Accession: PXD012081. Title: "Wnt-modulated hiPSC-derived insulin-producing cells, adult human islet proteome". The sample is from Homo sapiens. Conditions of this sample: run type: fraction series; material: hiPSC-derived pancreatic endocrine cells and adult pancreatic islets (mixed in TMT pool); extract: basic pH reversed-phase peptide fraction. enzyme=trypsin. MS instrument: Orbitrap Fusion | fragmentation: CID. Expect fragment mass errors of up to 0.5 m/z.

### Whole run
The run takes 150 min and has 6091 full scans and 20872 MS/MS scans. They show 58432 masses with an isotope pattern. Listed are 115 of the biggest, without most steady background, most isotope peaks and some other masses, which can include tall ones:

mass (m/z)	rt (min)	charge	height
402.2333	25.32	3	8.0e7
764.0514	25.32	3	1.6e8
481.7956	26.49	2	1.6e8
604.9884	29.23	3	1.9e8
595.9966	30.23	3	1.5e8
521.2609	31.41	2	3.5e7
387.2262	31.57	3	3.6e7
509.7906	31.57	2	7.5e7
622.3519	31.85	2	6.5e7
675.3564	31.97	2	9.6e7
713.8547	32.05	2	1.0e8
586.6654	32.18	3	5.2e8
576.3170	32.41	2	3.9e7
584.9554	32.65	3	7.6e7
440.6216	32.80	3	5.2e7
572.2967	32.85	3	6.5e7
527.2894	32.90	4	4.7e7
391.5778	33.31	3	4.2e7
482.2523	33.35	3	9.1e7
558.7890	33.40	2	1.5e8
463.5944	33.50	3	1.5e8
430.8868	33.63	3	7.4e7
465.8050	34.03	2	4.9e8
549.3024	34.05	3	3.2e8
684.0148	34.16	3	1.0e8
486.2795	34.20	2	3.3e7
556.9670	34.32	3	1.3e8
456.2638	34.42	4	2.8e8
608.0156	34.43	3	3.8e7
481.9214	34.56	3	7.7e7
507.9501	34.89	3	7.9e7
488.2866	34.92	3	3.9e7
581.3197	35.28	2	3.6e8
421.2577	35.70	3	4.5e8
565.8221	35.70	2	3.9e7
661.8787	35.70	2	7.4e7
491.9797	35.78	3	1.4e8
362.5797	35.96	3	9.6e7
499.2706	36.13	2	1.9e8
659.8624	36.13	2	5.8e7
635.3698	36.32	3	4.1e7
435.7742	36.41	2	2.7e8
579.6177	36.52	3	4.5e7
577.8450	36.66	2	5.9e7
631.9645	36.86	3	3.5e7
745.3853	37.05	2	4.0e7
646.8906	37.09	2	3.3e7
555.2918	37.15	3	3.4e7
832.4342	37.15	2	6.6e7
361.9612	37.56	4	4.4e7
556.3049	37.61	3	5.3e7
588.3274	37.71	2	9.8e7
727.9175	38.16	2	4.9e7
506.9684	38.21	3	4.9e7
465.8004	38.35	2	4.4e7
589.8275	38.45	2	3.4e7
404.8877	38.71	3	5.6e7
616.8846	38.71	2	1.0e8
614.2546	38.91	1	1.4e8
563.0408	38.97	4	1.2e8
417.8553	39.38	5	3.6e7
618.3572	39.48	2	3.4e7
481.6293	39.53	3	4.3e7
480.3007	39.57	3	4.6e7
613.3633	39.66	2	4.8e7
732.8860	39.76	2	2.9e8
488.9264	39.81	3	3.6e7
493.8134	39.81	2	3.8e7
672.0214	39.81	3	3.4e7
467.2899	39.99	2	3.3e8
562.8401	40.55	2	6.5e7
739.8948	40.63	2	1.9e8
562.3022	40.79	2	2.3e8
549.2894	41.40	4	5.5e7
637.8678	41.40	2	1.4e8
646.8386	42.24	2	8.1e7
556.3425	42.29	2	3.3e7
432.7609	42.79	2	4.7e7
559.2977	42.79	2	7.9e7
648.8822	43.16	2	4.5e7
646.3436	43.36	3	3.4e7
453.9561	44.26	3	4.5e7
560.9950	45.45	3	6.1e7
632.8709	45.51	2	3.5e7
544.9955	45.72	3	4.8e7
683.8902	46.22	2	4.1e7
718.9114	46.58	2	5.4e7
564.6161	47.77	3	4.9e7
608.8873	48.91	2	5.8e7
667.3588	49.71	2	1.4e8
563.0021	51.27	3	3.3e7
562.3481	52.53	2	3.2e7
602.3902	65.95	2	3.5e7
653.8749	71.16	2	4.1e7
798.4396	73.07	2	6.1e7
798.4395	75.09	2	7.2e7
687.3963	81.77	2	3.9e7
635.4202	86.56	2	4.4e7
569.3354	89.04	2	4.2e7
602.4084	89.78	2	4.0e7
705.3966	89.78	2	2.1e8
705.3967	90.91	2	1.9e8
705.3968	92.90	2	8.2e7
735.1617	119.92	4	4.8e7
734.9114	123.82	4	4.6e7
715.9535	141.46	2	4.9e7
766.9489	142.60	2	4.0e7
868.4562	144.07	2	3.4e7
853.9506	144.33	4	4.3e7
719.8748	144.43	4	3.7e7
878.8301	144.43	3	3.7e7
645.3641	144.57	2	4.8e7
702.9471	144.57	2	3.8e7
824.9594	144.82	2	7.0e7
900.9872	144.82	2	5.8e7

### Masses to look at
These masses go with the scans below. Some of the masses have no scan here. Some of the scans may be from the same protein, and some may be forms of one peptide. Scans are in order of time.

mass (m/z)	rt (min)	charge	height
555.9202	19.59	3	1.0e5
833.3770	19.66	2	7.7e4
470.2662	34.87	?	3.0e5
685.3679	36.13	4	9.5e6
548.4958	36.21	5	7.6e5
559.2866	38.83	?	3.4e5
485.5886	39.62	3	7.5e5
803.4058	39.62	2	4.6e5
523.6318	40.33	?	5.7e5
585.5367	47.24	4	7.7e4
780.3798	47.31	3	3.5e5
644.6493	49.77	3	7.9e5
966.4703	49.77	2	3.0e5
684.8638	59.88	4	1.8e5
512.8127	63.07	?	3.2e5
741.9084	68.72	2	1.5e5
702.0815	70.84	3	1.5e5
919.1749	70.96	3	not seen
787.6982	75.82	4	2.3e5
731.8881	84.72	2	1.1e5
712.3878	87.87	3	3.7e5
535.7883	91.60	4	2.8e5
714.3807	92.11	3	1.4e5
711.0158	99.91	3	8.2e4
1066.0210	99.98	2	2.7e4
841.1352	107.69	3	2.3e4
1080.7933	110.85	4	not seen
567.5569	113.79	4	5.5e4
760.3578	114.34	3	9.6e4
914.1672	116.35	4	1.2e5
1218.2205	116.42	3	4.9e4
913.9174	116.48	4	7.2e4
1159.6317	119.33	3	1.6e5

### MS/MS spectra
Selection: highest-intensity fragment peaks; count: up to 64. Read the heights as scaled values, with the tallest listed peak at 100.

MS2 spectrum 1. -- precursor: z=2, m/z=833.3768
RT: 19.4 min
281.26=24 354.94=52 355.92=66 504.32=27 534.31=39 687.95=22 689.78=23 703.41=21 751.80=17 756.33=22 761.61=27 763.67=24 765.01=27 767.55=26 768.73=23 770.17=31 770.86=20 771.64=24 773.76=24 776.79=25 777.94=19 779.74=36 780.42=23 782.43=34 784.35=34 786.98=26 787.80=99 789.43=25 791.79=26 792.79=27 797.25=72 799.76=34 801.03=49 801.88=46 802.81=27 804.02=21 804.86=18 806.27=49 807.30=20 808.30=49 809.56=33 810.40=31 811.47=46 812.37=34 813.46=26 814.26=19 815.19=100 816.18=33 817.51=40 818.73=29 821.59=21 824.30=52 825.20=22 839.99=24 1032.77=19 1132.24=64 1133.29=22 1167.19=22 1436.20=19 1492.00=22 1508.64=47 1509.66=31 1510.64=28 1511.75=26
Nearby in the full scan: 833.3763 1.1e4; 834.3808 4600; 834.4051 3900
Hits:
1. (tmt)-GSC(cam)PGQGC(cam)C(cam)QGLR, probability 0.90
From: Slit homolog 1 protein (SLIT1, O75093)
Assigned peaks: 355.92 b2-H2O+, 534.31 b3+, 687.95 b5+, 824.30 precursor-H2O++, 1132.24 y10+, 1133.29 y10+ isotope

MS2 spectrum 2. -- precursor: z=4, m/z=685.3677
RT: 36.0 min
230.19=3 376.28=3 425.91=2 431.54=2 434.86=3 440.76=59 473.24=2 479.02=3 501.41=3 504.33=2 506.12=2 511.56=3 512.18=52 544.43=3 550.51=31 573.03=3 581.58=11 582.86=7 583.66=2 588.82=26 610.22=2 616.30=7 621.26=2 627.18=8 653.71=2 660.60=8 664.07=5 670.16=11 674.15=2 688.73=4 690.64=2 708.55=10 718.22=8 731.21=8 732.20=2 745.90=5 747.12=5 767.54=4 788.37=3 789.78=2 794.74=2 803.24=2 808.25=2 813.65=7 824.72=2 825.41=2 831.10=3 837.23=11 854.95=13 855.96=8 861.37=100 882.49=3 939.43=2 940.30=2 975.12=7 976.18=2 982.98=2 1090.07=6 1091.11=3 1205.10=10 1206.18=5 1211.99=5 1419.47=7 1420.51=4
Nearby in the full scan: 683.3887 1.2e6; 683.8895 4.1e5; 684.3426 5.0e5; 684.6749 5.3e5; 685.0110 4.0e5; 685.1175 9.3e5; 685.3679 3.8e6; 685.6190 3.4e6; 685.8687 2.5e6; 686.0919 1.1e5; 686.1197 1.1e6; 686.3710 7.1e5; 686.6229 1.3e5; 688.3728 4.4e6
Hits:
1. (tmt)-AAEDDEDDDVDTK(tmt)K(tmt)QK(tmt), probability 0.99
From: Prothymosin alpha (PTMA, P06454)
Assigned peaks: 376.28 y1+, 473.24 a3+, 504.33 y2+, 550.51 y8+++, 588.82 y9+++, 616.30 b4+, 627.18 y10+++, 670.16 y11+++, 708.55 y12+++, 731.21 b5+, 732.20 b5+ isotope, 767.54 y7++, 824.72 y8++, 861.37 y3+, 882.49 y9++, 939.43 b13++, 975.12 b7+, 976.18 b7+ isotope, 1090.07 b8+, 1091.11 b8+ isotope, 1205.10 b9+, 1206.18 b9+ isotope, 1419.47 b11+, 1420.51 b11+ isotope

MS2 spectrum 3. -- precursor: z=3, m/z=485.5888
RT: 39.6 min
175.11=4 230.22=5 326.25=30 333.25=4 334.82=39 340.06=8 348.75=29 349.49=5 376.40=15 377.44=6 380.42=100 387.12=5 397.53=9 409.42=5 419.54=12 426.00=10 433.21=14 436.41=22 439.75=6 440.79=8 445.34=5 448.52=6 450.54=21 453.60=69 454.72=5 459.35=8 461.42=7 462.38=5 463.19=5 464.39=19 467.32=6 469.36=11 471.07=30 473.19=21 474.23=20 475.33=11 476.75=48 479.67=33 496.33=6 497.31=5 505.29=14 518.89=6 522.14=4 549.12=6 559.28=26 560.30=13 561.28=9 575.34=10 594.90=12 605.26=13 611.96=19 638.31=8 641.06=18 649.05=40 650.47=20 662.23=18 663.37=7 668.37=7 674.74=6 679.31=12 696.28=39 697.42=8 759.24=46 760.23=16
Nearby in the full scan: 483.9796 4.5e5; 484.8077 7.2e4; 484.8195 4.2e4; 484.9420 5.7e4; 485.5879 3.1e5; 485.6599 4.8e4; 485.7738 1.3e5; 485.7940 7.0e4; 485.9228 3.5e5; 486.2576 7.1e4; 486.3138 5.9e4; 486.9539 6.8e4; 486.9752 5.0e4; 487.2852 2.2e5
Hits:
1. (tmt)-SQNHPGWLMR, probability 0.99
From: Insulin receptor (INSR, P06213)
Assigned peaks: 175.11 y1+, 348.75 b4++, 380.42 y6++ or y9+++, 397.53 b5++, 426.00 b6++, 445.34 b2+, 479.67 precursor-H2O+++, 518.89 b7++, 559.28 b3+, 560.30 b3+ isotope, 575.34 b8++, 605.26 y4+, 641.06 b9++, 662.23 y5+, 663.37 y5+ isotope, 679.31 b4-NH3+, 696.28 b4+, 697.42 b4+ isotope, 759.24 y6+, 760.23 y6+ isotope

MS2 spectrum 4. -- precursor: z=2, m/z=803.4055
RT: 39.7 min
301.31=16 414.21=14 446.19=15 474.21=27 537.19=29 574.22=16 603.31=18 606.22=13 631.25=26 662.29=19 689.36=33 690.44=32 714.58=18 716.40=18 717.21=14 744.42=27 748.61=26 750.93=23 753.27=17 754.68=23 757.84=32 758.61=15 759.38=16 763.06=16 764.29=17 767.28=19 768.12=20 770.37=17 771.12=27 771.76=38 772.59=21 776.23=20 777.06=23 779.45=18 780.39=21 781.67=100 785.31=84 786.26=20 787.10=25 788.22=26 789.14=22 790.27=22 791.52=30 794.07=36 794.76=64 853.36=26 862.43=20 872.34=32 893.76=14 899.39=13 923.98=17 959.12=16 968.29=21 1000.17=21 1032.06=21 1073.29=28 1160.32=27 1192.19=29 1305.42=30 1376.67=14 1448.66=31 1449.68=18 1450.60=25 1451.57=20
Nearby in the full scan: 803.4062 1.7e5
Hits:
1. (tmt)-ALC(cam)GLQQC(cam)PSSR, probability 0.99
From: A disintegrin and metalloproteinase with thrombospondin motifs 12 (ADAMTS12, P58397)
Assigned peaks: 301.31 b1+, 414.21 b2+, 446.19 y4+, 574.22 b3+, 603.31 a4+, 606.22 y5+, 631.25 b4+, 744.42 b5+, 794.07 precursor-H2O++, 862.43 y7+, 872.34 b6+, 1160.32 b8+, 1192.19 y10+, 1305.42 y11+

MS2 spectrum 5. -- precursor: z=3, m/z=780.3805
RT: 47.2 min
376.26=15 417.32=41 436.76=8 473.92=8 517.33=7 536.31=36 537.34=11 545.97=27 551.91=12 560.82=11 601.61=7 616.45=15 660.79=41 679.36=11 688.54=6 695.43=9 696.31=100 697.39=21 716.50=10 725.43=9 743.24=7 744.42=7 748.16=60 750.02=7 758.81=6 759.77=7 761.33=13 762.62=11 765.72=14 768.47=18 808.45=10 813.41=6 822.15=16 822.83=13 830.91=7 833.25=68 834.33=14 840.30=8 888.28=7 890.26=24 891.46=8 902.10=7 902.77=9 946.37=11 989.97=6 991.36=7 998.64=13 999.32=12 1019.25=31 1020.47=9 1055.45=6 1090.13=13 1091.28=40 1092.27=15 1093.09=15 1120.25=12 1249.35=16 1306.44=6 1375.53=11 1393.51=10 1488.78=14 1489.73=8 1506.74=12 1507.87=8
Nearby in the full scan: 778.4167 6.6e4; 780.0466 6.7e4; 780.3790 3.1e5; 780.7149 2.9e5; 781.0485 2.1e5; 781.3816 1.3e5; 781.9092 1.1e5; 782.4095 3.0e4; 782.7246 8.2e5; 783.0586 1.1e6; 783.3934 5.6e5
Hits:
1. (tmt)-ISTETEETEGSLHC(cam)C(cam)K(tmt), probability 0.99
From: Ubiquitin carboxyl-terminal hydrolase 15 (USP15, Q9Y4E8)
Assigned peaks: 376.26 y1+, 417.32 y4++, 473.92 y5++, 517.33 y6++, 536.31 y2+, 537.34 y2+ isotope, 545.97 y7++, 551.91 b8-H2O++, 560.82 b8++ or y12+++, 616.45 b9-H2O++, 660.79 y9++, 696.31 y3+, 725.43 y10++, 743.24 b5-H2O+, 761.33 b5+, 813.41 b13-H2O++, 822.15 b13++, 833.25 y4+, 834.33 y4+ isotope, 840.30 y12++, 890.26 b6+, 902.77 b14++, 946.37 y5+, 989.97 y15-H2O++, 991.36 a7+, 998.64 y15++, 1019.25 b7+, 1120.25 b8+, 1249.35 b9+, 1306.44 b10+, 1375.53 b11-H2O+, 1393.51 b11+, 1506.74 b12+, 1507.87 b12+ isotope

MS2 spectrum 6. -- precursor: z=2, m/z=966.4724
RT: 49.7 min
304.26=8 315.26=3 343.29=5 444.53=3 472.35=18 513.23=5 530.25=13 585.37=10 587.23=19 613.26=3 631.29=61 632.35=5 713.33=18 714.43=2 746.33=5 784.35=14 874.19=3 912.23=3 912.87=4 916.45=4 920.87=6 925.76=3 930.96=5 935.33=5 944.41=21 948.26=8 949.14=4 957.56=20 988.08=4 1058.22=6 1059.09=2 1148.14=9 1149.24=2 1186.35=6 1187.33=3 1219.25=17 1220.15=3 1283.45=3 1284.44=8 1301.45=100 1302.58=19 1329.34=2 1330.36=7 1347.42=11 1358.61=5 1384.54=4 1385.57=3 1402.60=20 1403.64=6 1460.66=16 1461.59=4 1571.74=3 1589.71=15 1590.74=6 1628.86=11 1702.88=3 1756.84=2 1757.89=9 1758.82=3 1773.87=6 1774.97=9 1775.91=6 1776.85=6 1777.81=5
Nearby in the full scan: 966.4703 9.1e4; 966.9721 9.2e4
Hits:
1. (tmt)-IELQAC(cam)NQDTPEER, probability 0.99
From: Insulin receptor (INSR, P06213)
Assigned peaks: 304.26 y2+, 315.26 a1+, 343.29 b1+, 472.35 b2+, 513.23 y4-NH3+, 530.25 y4+, 585.37 b3+, 613.26 y5-H2O+, 631.29 y5+, 632.35 y5+ isotope, 713.33 b4+, 714.43 b4+ isotope, 746.33 y6+, 784.35 b5+, 874.19 y7+, 916.45 a6+, 944.41 b6+, 957.56 precursor-H2O++, 1219.25 y10+, 1220.15 y10+ isotope, 1284.44 b9-NH3+, 1301.45 b9+, 1302.58 b9+ isotope, 1347.42 y11+, 1384.54 b10-H2O+, 1402.60 b10+, 1403.64 b10+ isotope, 1460.66 y12+, 1461.59 y12+ isotope, 1571.74 y13-H2O+, 1589.71 y13+, 1590.74 y13+ isotope, 1628.86 b12+, 1757.89 b13+, 1758.82 b13+ isotope

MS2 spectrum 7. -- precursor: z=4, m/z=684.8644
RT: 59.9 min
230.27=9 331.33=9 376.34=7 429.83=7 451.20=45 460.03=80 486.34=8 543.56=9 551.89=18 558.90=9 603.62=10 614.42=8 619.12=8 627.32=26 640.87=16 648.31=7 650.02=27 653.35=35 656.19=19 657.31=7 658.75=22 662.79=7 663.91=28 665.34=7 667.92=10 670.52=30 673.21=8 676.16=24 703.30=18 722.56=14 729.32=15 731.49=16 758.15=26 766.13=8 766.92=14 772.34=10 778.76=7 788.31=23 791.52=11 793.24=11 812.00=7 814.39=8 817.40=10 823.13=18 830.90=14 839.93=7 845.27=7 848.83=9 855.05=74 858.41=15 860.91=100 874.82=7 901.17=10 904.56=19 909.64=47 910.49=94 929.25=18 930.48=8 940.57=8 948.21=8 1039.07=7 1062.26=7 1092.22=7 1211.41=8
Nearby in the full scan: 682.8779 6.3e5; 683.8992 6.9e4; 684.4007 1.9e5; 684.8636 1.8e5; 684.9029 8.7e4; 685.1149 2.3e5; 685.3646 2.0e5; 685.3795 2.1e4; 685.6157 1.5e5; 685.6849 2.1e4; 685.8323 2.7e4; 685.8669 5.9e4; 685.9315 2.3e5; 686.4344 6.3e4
Hits:
1. (tmt)-QQQDEAYLASLRADQEK(tmt)ER, probability 0.99
From: FAS-associated factor 2 (FAF2, Q96CS3)
Assigned peaks: 331.33 y3++, 429.83 b5++, 460.03 y5++, 486.34 b2+, 603.62 y13+++ or b8++, 614.42 b3+, 627.32 y14+++, 729.32 b4+, 766.92 y11++, 772.34 y4-H2O+, 812.00 b17+++, 817.40 b12++, 823.13 y12++, 855.05 b18+++, 858.41 b5+, 904.56 y13++, 909.64 b14++, 929.25 b6+, 1062.26 y16++

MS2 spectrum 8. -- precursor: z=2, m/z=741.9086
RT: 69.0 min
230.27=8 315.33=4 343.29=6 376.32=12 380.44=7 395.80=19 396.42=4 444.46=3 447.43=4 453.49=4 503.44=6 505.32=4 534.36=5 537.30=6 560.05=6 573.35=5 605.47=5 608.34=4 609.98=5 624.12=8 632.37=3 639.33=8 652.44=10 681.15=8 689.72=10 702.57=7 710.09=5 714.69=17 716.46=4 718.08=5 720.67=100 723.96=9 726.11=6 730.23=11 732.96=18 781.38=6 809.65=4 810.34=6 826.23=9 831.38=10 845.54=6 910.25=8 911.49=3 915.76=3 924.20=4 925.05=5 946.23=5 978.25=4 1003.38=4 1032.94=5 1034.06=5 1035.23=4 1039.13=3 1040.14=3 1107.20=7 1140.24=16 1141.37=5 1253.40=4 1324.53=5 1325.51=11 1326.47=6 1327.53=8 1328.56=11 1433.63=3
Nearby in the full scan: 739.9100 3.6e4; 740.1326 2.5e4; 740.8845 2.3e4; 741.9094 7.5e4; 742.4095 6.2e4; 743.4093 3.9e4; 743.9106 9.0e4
Hits:
1. (tmt)-ITEEEFEK(tmt), probability 0.99
From: ATP-dependent RNA helicase DDX55 (DDX55, Q8NHQ9)
Assigned peaks: 315.33 a1+, 343.29 b1+, 376.32 y1+, 505.32 y2+, 573.35 b3+, 652.44 y3+, 732.96 precursor-H2O++, 781.38 y4+, 831.38 b5+, 1140.24 y7+, 1141.37 y7+ isotope

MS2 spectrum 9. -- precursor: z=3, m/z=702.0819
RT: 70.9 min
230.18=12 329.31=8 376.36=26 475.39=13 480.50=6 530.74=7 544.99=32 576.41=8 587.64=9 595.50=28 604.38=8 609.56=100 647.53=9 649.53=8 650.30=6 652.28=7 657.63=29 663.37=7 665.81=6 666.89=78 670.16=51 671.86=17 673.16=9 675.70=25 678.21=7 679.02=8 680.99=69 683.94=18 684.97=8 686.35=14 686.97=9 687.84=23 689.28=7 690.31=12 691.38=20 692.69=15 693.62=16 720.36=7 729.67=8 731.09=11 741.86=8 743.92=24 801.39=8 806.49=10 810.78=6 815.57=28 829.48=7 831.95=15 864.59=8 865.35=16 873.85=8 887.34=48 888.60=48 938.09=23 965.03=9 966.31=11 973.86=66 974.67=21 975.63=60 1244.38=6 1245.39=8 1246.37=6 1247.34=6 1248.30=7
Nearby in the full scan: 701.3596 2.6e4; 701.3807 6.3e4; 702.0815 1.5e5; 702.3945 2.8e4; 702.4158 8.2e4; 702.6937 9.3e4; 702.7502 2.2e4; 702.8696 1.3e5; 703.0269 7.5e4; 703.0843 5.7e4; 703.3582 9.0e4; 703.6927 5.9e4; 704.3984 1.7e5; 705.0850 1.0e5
Hits:
1. (tmt)-VIC(cam)K(tmt)EEPVSEVK(tmt), probability 0.99
From: Formin-binding protein 4 (FNBP4, Q8N3X1)
Assigned peaks: 329.31 b1+, 376.36 y1+, 475.39 y2+, 480.50 b4++, 544.99 b5++, 604.38 y3+, 609.56 b6++, 691.38 y4+, 741.86 b9-H2O++, 806.49 b10-H2O++, 815.57 b10++, 831.95 y10++, 865.35 b11++, 887.34 y6+, 888.60 y11++

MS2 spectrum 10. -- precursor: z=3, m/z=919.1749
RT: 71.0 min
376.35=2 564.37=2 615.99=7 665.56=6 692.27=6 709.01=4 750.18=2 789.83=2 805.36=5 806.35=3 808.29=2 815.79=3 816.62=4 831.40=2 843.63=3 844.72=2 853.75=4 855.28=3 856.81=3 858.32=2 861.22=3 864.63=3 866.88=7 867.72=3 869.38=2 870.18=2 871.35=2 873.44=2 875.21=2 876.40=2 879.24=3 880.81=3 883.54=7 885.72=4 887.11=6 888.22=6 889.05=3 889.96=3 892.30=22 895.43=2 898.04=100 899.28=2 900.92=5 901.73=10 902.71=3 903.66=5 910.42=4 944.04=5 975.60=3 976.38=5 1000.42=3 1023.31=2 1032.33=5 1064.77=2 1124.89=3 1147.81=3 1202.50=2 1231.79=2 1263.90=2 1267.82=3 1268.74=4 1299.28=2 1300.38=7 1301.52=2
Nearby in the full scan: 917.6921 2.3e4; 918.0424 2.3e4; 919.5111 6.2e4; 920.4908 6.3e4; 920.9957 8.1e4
Hits:
1. (tmt)-SAELNK(tmt)EVSTNTAM(ox)IQTSK(tmt), probability 0.99
From: Keratin, type I cytoskeletal 13 (KRT13, P13646) (or a close relative), a common contaminant
Assigned peaks: 376.35 y1+, 564.37 y3+, 692.27 y4+, 709.01 b9++, 805.36 y5+, 806.35 y5+ isotope, 816.62 b11++

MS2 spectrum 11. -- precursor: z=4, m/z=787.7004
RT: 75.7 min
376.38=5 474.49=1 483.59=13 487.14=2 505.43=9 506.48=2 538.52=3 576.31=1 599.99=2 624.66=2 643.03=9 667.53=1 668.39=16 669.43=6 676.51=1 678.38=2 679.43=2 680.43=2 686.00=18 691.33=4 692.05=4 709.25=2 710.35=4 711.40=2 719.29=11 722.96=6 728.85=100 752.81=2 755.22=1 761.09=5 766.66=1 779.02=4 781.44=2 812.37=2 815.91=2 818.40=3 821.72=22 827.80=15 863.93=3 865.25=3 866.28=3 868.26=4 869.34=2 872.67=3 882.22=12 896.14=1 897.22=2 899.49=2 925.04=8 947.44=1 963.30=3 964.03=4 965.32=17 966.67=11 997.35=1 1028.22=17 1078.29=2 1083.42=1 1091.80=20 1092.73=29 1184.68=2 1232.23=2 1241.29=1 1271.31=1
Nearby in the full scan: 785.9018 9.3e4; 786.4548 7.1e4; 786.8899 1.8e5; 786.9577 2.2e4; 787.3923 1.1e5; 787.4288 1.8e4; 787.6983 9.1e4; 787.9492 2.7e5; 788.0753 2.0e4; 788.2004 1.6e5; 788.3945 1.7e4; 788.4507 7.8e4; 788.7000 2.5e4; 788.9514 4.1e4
Hits:
1. (tmt)-SSEK(tmt)K(tmt)PLPGNAEEQPSLYEK(tmt), probability 0.99
From: Novel acetylcholine receptor chaperone (TMEM35A, Q53FP2)
Assigned peaks: 483.59 y6++, 505.43 y2+, 506.48 y2+ isotope, 643.03 b12+++, 668.39 y3+, 669.43 y3+ isotope, 686.00 b13+++, 728.85 b14+++, 827.80 b17+++, 882.22 b18+++, 965.32 y6+, 1028.22 b13++

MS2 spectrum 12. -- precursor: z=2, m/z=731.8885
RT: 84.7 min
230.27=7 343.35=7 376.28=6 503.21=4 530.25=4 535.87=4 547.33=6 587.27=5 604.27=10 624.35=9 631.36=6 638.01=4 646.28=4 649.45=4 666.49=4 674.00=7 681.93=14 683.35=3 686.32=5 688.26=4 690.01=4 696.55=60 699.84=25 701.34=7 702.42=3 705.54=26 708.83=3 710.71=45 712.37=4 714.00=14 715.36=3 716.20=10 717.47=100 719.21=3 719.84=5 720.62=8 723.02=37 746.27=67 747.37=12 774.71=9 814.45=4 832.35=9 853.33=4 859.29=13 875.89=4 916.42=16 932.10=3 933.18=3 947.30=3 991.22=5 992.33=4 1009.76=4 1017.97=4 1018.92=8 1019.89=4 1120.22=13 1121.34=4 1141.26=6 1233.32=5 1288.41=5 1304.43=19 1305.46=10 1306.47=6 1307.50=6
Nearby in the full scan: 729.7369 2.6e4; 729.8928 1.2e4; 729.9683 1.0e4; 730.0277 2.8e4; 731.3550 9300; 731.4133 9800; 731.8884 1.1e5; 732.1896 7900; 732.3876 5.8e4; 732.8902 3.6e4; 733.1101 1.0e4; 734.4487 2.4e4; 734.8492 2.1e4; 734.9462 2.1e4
Hits:
1. (tmt)-LC(cam)QDLGPGAFR, probability 0.99
From: Alpha-2-antiplasmin (SERPINF2, P08697)
Assigned peaks: 343.35 b1+, 376.28 y3-NH3+, 503.21 b2+, 530.25 y5-NH3+, 547.33 y5+, 587.27 y6-NH3+, 604.27 y6+, 631.36 b3+, 717.47 y7+, 723.02 precursor-H2O++, 746.27 b4+, 747.37 b4+ isotope, 814.45 y8-H2O+, 832.35 y8+, 859.29 b5+, 916.42 b6+, 1120.22 y10+, 1121.34 y10+ isotope, 1288.41 b10+

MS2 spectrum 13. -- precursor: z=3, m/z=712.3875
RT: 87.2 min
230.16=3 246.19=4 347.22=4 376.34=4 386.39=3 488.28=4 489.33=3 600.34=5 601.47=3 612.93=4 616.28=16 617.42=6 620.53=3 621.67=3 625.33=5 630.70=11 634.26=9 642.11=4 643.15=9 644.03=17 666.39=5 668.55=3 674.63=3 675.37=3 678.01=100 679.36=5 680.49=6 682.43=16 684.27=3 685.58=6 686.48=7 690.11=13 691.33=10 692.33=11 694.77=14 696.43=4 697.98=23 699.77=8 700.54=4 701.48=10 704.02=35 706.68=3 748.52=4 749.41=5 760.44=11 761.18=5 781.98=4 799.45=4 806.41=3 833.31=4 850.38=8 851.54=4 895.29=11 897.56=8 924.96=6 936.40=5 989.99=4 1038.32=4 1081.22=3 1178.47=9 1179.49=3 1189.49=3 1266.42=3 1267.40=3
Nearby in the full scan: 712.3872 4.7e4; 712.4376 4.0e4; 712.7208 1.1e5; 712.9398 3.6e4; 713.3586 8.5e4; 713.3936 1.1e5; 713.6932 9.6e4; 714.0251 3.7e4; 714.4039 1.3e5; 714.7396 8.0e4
Hits:
1. (tmt)-RTYVTPPGTGFLPGDTAR, probability 0.99
From: tRNA N6-adenosine threonylcarbamoyltransferase (OSGEP, Q9NPF4)
Assigned peaks: 246.19 y2+, 347.22 y3+, 386.39 b1+, 616.28 y6+, 617.42 y6+ isotope, 630.70 b10++, 634.26 y13-H2O++, 643.15 y13++, 694.77 b11-H2O++, 704.02 b11++, 749.41 b4+, 760.44 b12++, 850.38 b5+, 851.54 b5+ isotope, 895.29 b15++

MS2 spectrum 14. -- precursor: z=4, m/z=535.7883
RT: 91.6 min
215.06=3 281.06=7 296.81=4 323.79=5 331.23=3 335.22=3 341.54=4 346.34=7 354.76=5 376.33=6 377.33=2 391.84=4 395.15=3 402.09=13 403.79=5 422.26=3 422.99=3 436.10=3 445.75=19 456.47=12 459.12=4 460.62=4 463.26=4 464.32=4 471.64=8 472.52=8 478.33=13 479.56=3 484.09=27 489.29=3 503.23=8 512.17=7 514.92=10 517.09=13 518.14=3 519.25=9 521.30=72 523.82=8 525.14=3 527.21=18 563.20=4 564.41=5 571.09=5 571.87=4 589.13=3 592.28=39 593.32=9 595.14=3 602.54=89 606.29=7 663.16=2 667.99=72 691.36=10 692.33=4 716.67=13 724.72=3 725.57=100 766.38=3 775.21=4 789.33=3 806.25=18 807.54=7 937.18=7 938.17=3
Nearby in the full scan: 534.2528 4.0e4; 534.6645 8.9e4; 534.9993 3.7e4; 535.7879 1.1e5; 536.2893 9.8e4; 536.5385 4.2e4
Hits:
1. (tmt)-TFNVDMYEEIHRK(tmt), probability 0.99
From: COP9 signalosome complex subunit 1 (GPS1, Q13098)
Assigned peaks: 331.23 b1+, 376.33 y1+, 402.09 y7+++, 445.75 y8+++, 456.47 y5++, 478.33 b2+, 484.09 y9+++, 517.09 y10+++, 521.30 y6++, 592.28 b3+, 593.32 b3+ isotope, 602.54 y7++, 667.99 y8++, 691.36 b4+, 692.33 b4+ isotope, 716.67 y9-H2O++ or y9-NH3++, 725.57 y9++, 806.25 b5+

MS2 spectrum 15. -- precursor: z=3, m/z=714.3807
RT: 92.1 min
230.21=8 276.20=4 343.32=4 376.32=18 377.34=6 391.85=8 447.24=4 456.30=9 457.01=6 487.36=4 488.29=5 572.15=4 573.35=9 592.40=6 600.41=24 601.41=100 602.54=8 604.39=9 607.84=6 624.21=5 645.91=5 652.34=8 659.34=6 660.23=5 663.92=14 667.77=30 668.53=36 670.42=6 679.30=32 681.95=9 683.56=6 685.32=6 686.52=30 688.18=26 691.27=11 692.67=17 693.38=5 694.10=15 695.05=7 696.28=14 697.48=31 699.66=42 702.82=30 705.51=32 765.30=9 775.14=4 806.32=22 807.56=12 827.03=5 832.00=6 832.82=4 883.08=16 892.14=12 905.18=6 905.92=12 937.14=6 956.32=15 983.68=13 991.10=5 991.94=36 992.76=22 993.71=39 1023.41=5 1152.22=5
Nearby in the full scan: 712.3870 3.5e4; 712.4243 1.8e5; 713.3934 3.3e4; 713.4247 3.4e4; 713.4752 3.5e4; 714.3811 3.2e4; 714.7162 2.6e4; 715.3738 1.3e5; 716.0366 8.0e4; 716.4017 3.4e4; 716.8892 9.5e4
Hits:
1. (tmt)-TFNVDMYEEIHRK(tmt) selected as M+1, probability 0.90
From: COP9 signalosome complex subunit 1 (GPS1, Q13098)
Assigned peaks: 376.32 y1+, 377.34 y1+ isotope, 391.85 y4++, 456.30 y5++, 592.40 b3+, 652.34 y3-NH3+, 667.77 y8++, 691.27 b4+, 775.14 y10++, 806.32 b5+, 832.00 y11++, 883.08 b12++, 905.92 y12++

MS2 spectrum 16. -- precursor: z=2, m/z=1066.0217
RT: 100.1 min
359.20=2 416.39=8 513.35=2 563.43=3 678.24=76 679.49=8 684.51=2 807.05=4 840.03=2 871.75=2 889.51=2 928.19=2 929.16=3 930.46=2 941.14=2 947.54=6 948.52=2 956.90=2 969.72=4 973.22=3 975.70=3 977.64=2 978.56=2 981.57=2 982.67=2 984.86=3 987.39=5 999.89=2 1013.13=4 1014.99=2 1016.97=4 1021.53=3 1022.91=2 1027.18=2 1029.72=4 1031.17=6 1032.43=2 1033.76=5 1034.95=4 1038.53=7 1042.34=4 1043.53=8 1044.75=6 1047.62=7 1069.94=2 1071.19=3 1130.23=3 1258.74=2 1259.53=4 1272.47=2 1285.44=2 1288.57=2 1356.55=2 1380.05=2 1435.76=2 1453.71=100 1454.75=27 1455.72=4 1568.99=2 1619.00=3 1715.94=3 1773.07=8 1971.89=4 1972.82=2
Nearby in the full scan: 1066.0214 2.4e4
Hits:
1. (tmt)-ADFDPPEVAC(cam)TSVPSGPR, probability 0.98
From: Ephrin type-B receptor 1 (EPHB1, P54762)
Assigned peaks: 513.35 y5+, 563.43 b3+, 678.24 b4+, 1259.53 y12+, 1356.55 y13+, 1435.76 y14-H2O+, 1453.71 y14+, 1454.75 y14+ isotope

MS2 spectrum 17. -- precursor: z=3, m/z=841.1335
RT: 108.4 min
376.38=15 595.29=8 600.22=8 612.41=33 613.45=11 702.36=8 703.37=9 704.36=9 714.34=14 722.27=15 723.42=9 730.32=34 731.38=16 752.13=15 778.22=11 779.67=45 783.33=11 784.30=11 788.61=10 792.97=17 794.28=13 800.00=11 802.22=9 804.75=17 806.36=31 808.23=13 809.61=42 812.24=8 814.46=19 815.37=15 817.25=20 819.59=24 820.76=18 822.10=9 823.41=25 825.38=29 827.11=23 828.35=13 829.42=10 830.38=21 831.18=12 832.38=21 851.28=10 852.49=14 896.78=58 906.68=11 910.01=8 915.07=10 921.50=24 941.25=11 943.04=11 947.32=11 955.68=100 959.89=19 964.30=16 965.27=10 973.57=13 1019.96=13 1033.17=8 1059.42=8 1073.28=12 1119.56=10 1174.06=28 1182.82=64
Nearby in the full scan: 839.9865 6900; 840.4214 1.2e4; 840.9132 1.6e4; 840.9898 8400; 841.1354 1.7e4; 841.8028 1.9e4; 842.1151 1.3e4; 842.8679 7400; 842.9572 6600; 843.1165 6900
Hits:
1. (tmt)-EQQDSPGNK(tmt)DFLQSLK(tmt), probability 0.95
From: Alpha-2-antiplasmin (SERPINF2, P08697)
Assigned peaks: 730.32 b4+, 731.38 b4+ isotope, 779.67 b10++, 817.25 b5+ or y5+, 896.78 y12++, 964.30 y6+ or b13-H2O++, 973.57 b13++

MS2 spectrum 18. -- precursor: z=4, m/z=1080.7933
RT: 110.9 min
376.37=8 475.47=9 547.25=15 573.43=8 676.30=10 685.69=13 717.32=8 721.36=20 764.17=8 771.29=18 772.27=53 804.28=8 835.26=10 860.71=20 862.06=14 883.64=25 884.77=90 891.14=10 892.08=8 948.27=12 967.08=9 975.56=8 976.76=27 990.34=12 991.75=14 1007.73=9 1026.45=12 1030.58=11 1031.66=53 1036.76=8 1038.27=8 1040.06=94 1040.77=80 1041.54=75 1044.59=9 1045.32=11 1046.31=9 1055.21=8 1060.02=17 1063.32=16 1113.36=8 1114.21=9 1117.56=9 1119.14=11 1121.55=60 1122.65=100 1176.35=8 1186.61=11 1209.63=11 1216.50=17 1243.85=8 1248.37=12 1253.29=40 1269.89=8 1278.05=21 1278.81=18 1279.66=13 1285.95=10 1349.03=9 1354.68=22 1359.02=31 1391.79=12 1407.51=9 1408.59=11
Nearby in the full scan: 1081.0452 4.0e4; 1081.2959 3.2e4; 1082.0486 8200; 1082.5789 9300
Hits:
1. (tmt)-NK(tmt)IEEAPEATPQPSQPGPSSPISLSAEEENAEGEVSR, probability 0.90
From: SWI/SNF-related matrix-associated actin-dependent regulator of chromatin subfamily A containing DEAD/H box 1 (SMARCAD1, Q9H4L7)
Assigned peaks: 547.25 y5+, 676.30 y6+, 685.69 b8++, 804.28 y15++, 990.34 y9+, 1040.06 b15++, 1044.59 y20++ or a5+, 1121.55 y22++, 1176.35 y23-H2O++, 1209.63 b19++, 1243.85 b20-H2O++, 1248.37 y11+, 1278.05 y25++

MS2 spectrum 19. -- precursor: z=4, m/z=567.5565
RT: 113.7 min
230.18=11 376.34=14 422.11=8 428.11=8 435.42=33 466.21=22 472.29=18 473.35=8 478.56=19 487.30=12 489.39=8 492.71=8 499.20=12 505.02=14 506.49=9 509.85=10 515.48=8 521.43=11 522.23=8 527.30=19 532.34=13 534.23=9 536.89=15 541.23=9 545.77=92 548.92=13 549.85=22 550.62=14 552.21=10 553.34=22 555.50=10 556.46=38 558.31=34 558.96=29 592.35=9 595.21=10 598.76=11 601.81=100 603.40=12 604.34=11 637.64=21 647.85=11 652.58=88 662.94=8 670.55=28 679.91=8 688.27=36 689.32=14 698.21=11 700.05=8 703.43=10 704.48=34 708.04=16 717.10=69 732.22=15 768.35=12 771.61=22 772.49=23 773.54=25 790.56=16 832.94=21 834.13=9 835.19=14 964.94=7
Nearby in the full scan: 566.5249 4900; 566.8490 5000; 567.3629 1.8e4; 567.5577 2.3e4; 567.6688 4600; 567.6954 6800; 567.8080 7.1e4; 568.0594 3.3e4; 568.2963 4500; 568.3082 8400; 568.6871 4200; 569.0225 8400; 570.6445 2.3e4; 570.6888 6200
Hits:
1. (tmt)-LEESFETLK(tmt)EHYQR, probability 0.99
From: Transmembrane and coiled-coil domains protein 1 (TMCC1, O94876)
Assigned peaks: 435.42 y8+++, 466.21 y3+, 472.29 b2+, 545.77 y6++, 556.46 y11+++, 601.81 y7++, 603.40 y4+, 652.58 y8++, 688.27 b4+, 689.32 b4+ isotope, 717.10 y9++, 732.22 y5+, 768.35 b9++, 790.56 y10++, 832.94 b10++

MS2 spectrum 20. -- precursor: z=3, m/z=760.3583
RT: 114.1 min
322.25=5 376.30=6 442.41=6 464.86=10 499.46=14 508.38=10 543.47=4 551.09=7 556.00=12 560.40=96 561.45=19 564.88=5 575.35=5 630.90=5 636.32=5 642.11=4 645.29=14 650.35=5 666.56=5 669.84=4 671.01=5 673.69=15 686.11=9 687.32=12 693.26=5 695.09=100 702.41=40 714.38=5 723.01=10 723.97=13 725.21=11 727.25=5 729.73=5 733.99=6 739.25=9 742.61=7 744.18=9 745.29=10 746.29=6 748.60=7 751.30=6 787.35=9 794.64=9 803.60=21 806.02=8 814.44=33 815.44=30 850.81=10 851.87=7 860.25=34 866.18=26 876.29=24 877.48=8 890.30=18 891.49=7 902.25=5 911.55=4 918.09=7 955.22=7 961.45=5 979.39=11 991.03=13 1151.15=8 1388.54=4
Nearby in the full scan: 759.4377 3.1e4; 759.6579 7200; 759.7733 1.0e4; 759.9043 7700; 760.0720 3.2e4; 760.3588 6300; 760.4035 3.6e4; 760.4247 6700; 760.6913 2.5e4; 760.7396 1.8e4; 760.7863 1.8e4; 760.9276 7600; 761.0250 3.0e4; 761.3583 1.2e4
Hits:
1. (tmt)-GLHEFDSLC(cam)DPEVNDFR, probability 0.99
From: Phosphatidylinositol 4,5-bisphosphate 3-kinase catalytic subunit delta isoform (PIK3CD, O00329)
Assigned peaks: 322.25 y2+, 464.86 b6++, 508.38 b7++, 551.09 y4+, 556.00 b8-H2O++, 564.88 b8++, 645.29 b9++, 650.35 y5+, 666.56 b4+, 702.41 b10++, 733.99 y12++, 876.29 y7+, 877.48 y7+ isotope, 979.39 b15++

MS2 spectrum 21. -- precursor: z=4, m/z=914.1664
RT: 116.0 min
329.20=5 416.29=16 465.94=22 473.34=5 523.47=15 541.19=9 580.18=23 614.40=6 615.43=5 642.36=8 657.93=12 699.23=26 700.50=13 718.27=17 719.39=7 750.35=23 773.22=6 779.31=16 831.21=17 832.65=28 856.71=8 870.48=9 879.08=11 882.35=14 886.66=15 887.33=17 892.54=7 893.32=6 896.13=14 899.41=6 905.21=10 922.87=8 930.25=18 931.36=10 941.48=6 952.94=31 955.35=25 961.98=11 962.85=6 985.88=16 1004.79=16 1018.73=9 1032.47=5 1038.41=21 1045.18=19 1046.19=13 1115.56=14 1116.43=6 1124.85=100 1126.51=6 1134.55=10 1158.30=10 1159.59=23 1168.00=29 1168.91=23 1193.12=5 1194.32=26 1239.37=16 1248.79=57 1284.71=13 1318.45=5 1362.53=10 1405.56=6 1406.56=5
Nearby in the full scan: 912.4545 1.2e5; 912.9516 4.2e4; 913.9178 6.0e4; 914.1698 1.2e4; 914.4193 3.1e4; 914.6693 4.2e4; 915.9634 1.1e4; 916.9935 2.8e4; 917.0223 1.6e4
Hits:
1. (tmt)-AC(cam)EQLVDLC(cam)SPDLNPC(cam)QHEAQC(cam)VGTPDGPR selected as M+1, probability 0.85
From: Slit homolog 1 protein (SLIT1, O75093)
Assigned peaks: 329.20 y3+, 541.19 y5+, 642.36 y6+, 699.23 y7+, 718.27 b4+, 719.39 b4+ isotope, 831.21 b5+, 905.21 y16++, 930.25 b6+, 931.36 b6+ isotope, 952.94 y17-H2O++, 961.98 y17++, 1018.73 y18++, 1045.18 b7+, 1046.19 b7+ isotope, 1115.56 b17++ or y20-H2O++, 1124.85 y20++, 1158.30 b8+, 1168.00 y21++, 1248.79 b19++, 1318.45 b9+, 1362.53 y24++, 1405.56 b10+, 1406.56 b10+ isotope

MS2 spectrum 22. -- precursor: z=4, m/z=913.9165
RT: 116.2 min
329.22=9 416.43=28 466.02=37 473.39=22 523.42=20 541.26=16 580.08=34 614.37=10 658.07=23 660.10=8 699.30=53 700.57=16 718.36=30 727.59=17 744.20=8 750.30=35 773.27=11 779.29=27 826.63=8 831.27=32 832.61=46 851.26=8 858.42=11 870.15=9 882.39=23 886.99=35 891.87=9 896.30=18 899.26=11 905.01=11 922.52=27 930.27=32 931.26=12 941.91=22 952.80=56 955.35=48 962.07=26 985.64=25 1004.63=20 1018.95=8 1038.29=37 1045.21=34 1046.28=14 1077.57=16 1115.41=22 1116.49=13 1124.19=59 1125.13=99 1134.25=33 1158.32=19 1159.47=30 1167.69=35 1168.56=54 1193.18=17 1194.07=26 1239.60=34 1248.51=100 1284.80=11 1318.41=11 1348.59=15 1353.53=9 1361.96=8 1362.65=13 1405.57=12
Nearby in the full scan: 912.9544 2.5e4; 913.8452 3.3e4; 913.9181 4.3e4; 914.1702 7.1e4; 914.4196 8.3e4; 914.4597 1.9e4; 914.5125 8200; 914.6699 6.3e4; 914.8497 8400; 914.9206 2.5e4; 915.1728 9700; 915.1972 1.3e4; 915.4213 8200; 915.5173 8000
Hits:
1. (tmt)-AC(cam)EQLVDLC(cam)SPDLNPC(cam)QHEAQC(cam)VGTPDGPR, probability 0.99
From: Slit homolog 1 protein (SLIT1, O75093)
Assigned peaks: 329.22 y3+, 541.26 y5+, 660.10 b9++, 699.30 y7+, 718.36 b4+, 750.30 y20+++, 831.27 b5+, 832.61 y22+++, 870.15 y23+++, 905.01 y16++, 930.27 b6+, 931.26 b6+ isotope, 962.07 y17++, 1018.95 y18++, 1045.21 b7+, 1046.28 b7+ isotope, 1115.41 b17++ or y20-H2O++, 1124.19 y20++, 1158.32 b8+, 1167.69 y21++, 1248.51 b19++ or y22++, 1318.41 b9+, 1348.59 b21++, 1361.96 y24++, 1405.57 b10+

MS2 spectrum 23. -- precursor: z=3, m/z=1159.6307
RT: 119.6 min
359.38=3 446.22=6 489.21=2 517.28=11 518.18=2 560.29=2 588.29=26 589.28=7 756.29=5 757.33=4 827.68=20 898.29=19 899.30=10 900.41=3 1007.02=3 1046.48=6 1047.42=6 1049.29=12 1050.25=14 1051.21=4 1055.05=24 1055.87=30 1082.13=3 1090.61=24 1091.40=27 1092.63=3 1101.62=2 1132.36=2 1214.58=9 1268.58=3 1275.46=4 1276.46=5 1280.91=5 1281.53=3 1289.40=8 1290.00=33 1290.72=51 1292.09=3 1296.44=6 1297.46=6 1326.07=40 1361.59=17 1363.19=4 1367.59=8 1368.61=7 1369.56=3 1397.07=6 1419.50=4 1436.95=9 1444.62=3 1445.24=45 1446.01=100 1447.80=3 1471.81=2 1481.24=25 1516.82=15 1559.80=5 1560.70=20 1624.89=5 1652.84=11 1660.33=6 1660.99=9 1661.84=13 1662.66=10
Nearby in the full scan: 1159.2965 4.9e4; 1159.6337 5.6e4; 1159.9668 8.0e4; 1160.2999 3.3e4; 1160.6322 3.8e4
Hits:
1. (tmt)-ESAAPAAAPTAEAPPPSVVTRPEPQ(deam)ALPSPAIR, probability 0.25
2. (tmt)-ESAAPAAAPTAEAPPPSVVTRPEPQALPSPAIR selected as M+1, probability 0.15
The extra dalton could be deamidation or an isotope peak.
From: Probable ATP-dependent RNA helicase DDX17 (DDX17, Q92841), if the peptide is right
Assigned peaks (first sequence): 446.22 b2+, 489.21 a3+, 517.28 b3+, 518.18 b3+ isotope, 560.29 a4+, 588.29 b4+, 589.28 b4+ isotope, 756.29 b6+, 898.29 b8+, 899.30 b8+ isotope, 1007.02 y19++, 1055.87 y20++, 1082.13 y21-H2O++, 1091.40 y21++, 1214.58 b23++, 1290.00 y25++, 1296.44 b12+, 1297.46 b12+ isotope, 1326.07 y26++, 1361.59 y27++, 1367.59 b13+, 1368.61 b13+ isotope, 1397.07 y28++, 1419.50 b27++, 1445.24 y29++, 1471.81 y30-H2O++, 1481.24 y30++

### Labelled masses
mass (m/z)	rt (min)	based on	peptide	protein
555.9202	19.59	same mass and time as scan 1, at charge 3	(tmt)-GSC(cam)PGQGC(cam)C(cam)QGLR	SLIT1
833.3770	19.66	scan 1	(tmt)-GSC(cam)PGQGC(cam)C(cam)QGLR	SLIT1
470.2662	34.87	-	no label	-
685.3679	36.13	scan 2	(tmt)-AAEDDEDDDVDTK(tmt)K(tmt)QK(tmt)	PTMA
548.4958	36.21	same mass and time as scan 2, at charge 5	(tmt)-AAEDDEDDDVDTK(tmt)K(tmt)QK(tmt)	PTMA
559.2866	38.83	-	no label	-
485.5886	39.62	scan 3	(tmt)-SQNHPGWLMR	INSR
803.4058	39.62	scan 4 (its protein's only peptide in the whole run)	(tmt)-ALC(cam)GLQQC(cam)PSSR	ADAMTS12 (rests on one peptide)
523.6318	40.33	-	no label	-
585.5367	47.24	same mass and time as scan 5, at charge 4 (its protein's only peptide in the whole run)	(tmt)-ISTETEETEGSLHC(cam)C(cam)K(tmt)	USP15 (rests on one peptide)
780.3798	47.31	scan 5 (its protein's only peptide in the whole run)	(tmt)-ISTETEETEGSLHC(cam)C(cam)K(tmt)	USP15 (rests on one peptide)
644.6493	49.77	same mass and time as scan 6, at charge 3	(tmt)-IELQAC(cam)NQDTPEER	INSR
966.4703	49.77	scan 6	(tmt)-IELQAC(cam)NQDTPEER	INSR
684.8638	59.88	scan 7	(tmt)-QQQDEAYLASLRADQEK(tmt)ER	FAF2
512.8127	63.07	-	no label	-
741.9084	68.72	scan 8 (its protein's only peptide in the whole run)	(tmt)-ITEEEFEK(tmt)	DDX55 (rests on one peptide)
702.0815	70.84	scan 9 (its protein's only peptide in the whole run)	(tmt)-VIC(cam)K(tmt)EEPVSEVK(tmt)	FNBP4 (rests on one peptide)
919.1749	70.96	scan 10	(tmt)-SAELNK(tmt)EVSTNTAM(ox)IQTSK(tmt)	KRT13 (or a close relative), a contaminant
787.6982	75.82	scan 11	(tmt)-SSEK(tmt)K(tmt)PLPGNAEEQPSLYEK(tmt)	TMEM35A
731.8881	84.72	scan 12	(tmt)-LC(cam)QDLGPGAFR	SERPINF2
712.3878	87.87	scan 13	(tmt)-RTYVTPPGTGFLPGDTAR	OSGEP
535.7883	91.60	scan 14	(tmt)-TFNVDMYEEIHRK(tmt)	GPS1
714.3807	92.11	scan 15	(tmt)-TFNVDMYEEIHRK(tmt) selected as M+1	GPS1
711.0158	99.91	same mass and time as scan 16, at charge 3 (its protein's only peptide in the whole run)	(tmt)-ADFDPPEVAC(cam)TSVPSGPR	EPHB1 (rests on one peptide)
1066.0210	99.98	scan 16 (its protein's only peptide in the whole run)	(tmt)-ADFDPPEVAC(cam)TSVPSGPR	EPHB1 (rests on one peptide)
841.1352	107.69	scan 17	(tmt)-EQQDSPGNK(tmt)DFLQSLK(tmt)	SERPINF2
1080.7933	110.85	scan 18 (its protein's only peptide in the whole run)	(tmt)-NK(tmt)IEEAPEATPQPSQPGPSSPISLSAEEENAEGEVSR	SMARCAD1 (rests on one peptide)
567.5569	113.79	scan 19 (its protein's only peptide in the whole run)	(tmt)-LEESFETLK(tmt)EHYQR	TMCC1 (rests on one peptide)
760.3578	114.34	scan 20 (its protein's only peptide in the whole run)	(tmt)-GLHEFDSLC(cam)DPEVNDFR	PIK3CD (rests on one peptide)
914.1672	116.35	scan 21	(tmt)-AC(cam)EQLVDLC(cam)SPDLNPC(cam)QHEAQC(cam)VGTPDGPR selected as M+1	SLIT1
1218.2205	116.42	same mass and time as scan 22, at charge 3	(tmt)-AC(cam)EQLVDLC(cam)SPDLNPC(cam)QHEAQC(cam)VGTPDGPR	SLIT1
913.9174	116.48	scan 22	(tmt)-AC(cam)EQLVDLC(cam)SPDLNPC(cam)QHEAQC(cam)VGTPDGPR	SLIT1
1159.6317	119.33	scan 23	(tmt)-ESAAPAAAPTAEAPPPSVVTRPEPQ(deam)ALPSPAIR (only a guess)	DDX17, if the peptide is right

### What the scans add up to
- Scans 1, 21 and 22: 2 peptides of Slit homolog 1 protein (SLIT1, O75093). These scans cover residues 1039-1068 and 1490-1502 of its 1534 residues.
- Scans 3 and 6: 2 peptides of Insulin receptor (INSR, P06213). These scans cover residues 572-581 and 820-833 of its 1382 residues.
- Scans 12 and 17: 2 peptides of Alpha-2-antiplasmin (SERPINF2, P08697). These scans cover residues 151-161 and 446-461 of its 491 residues.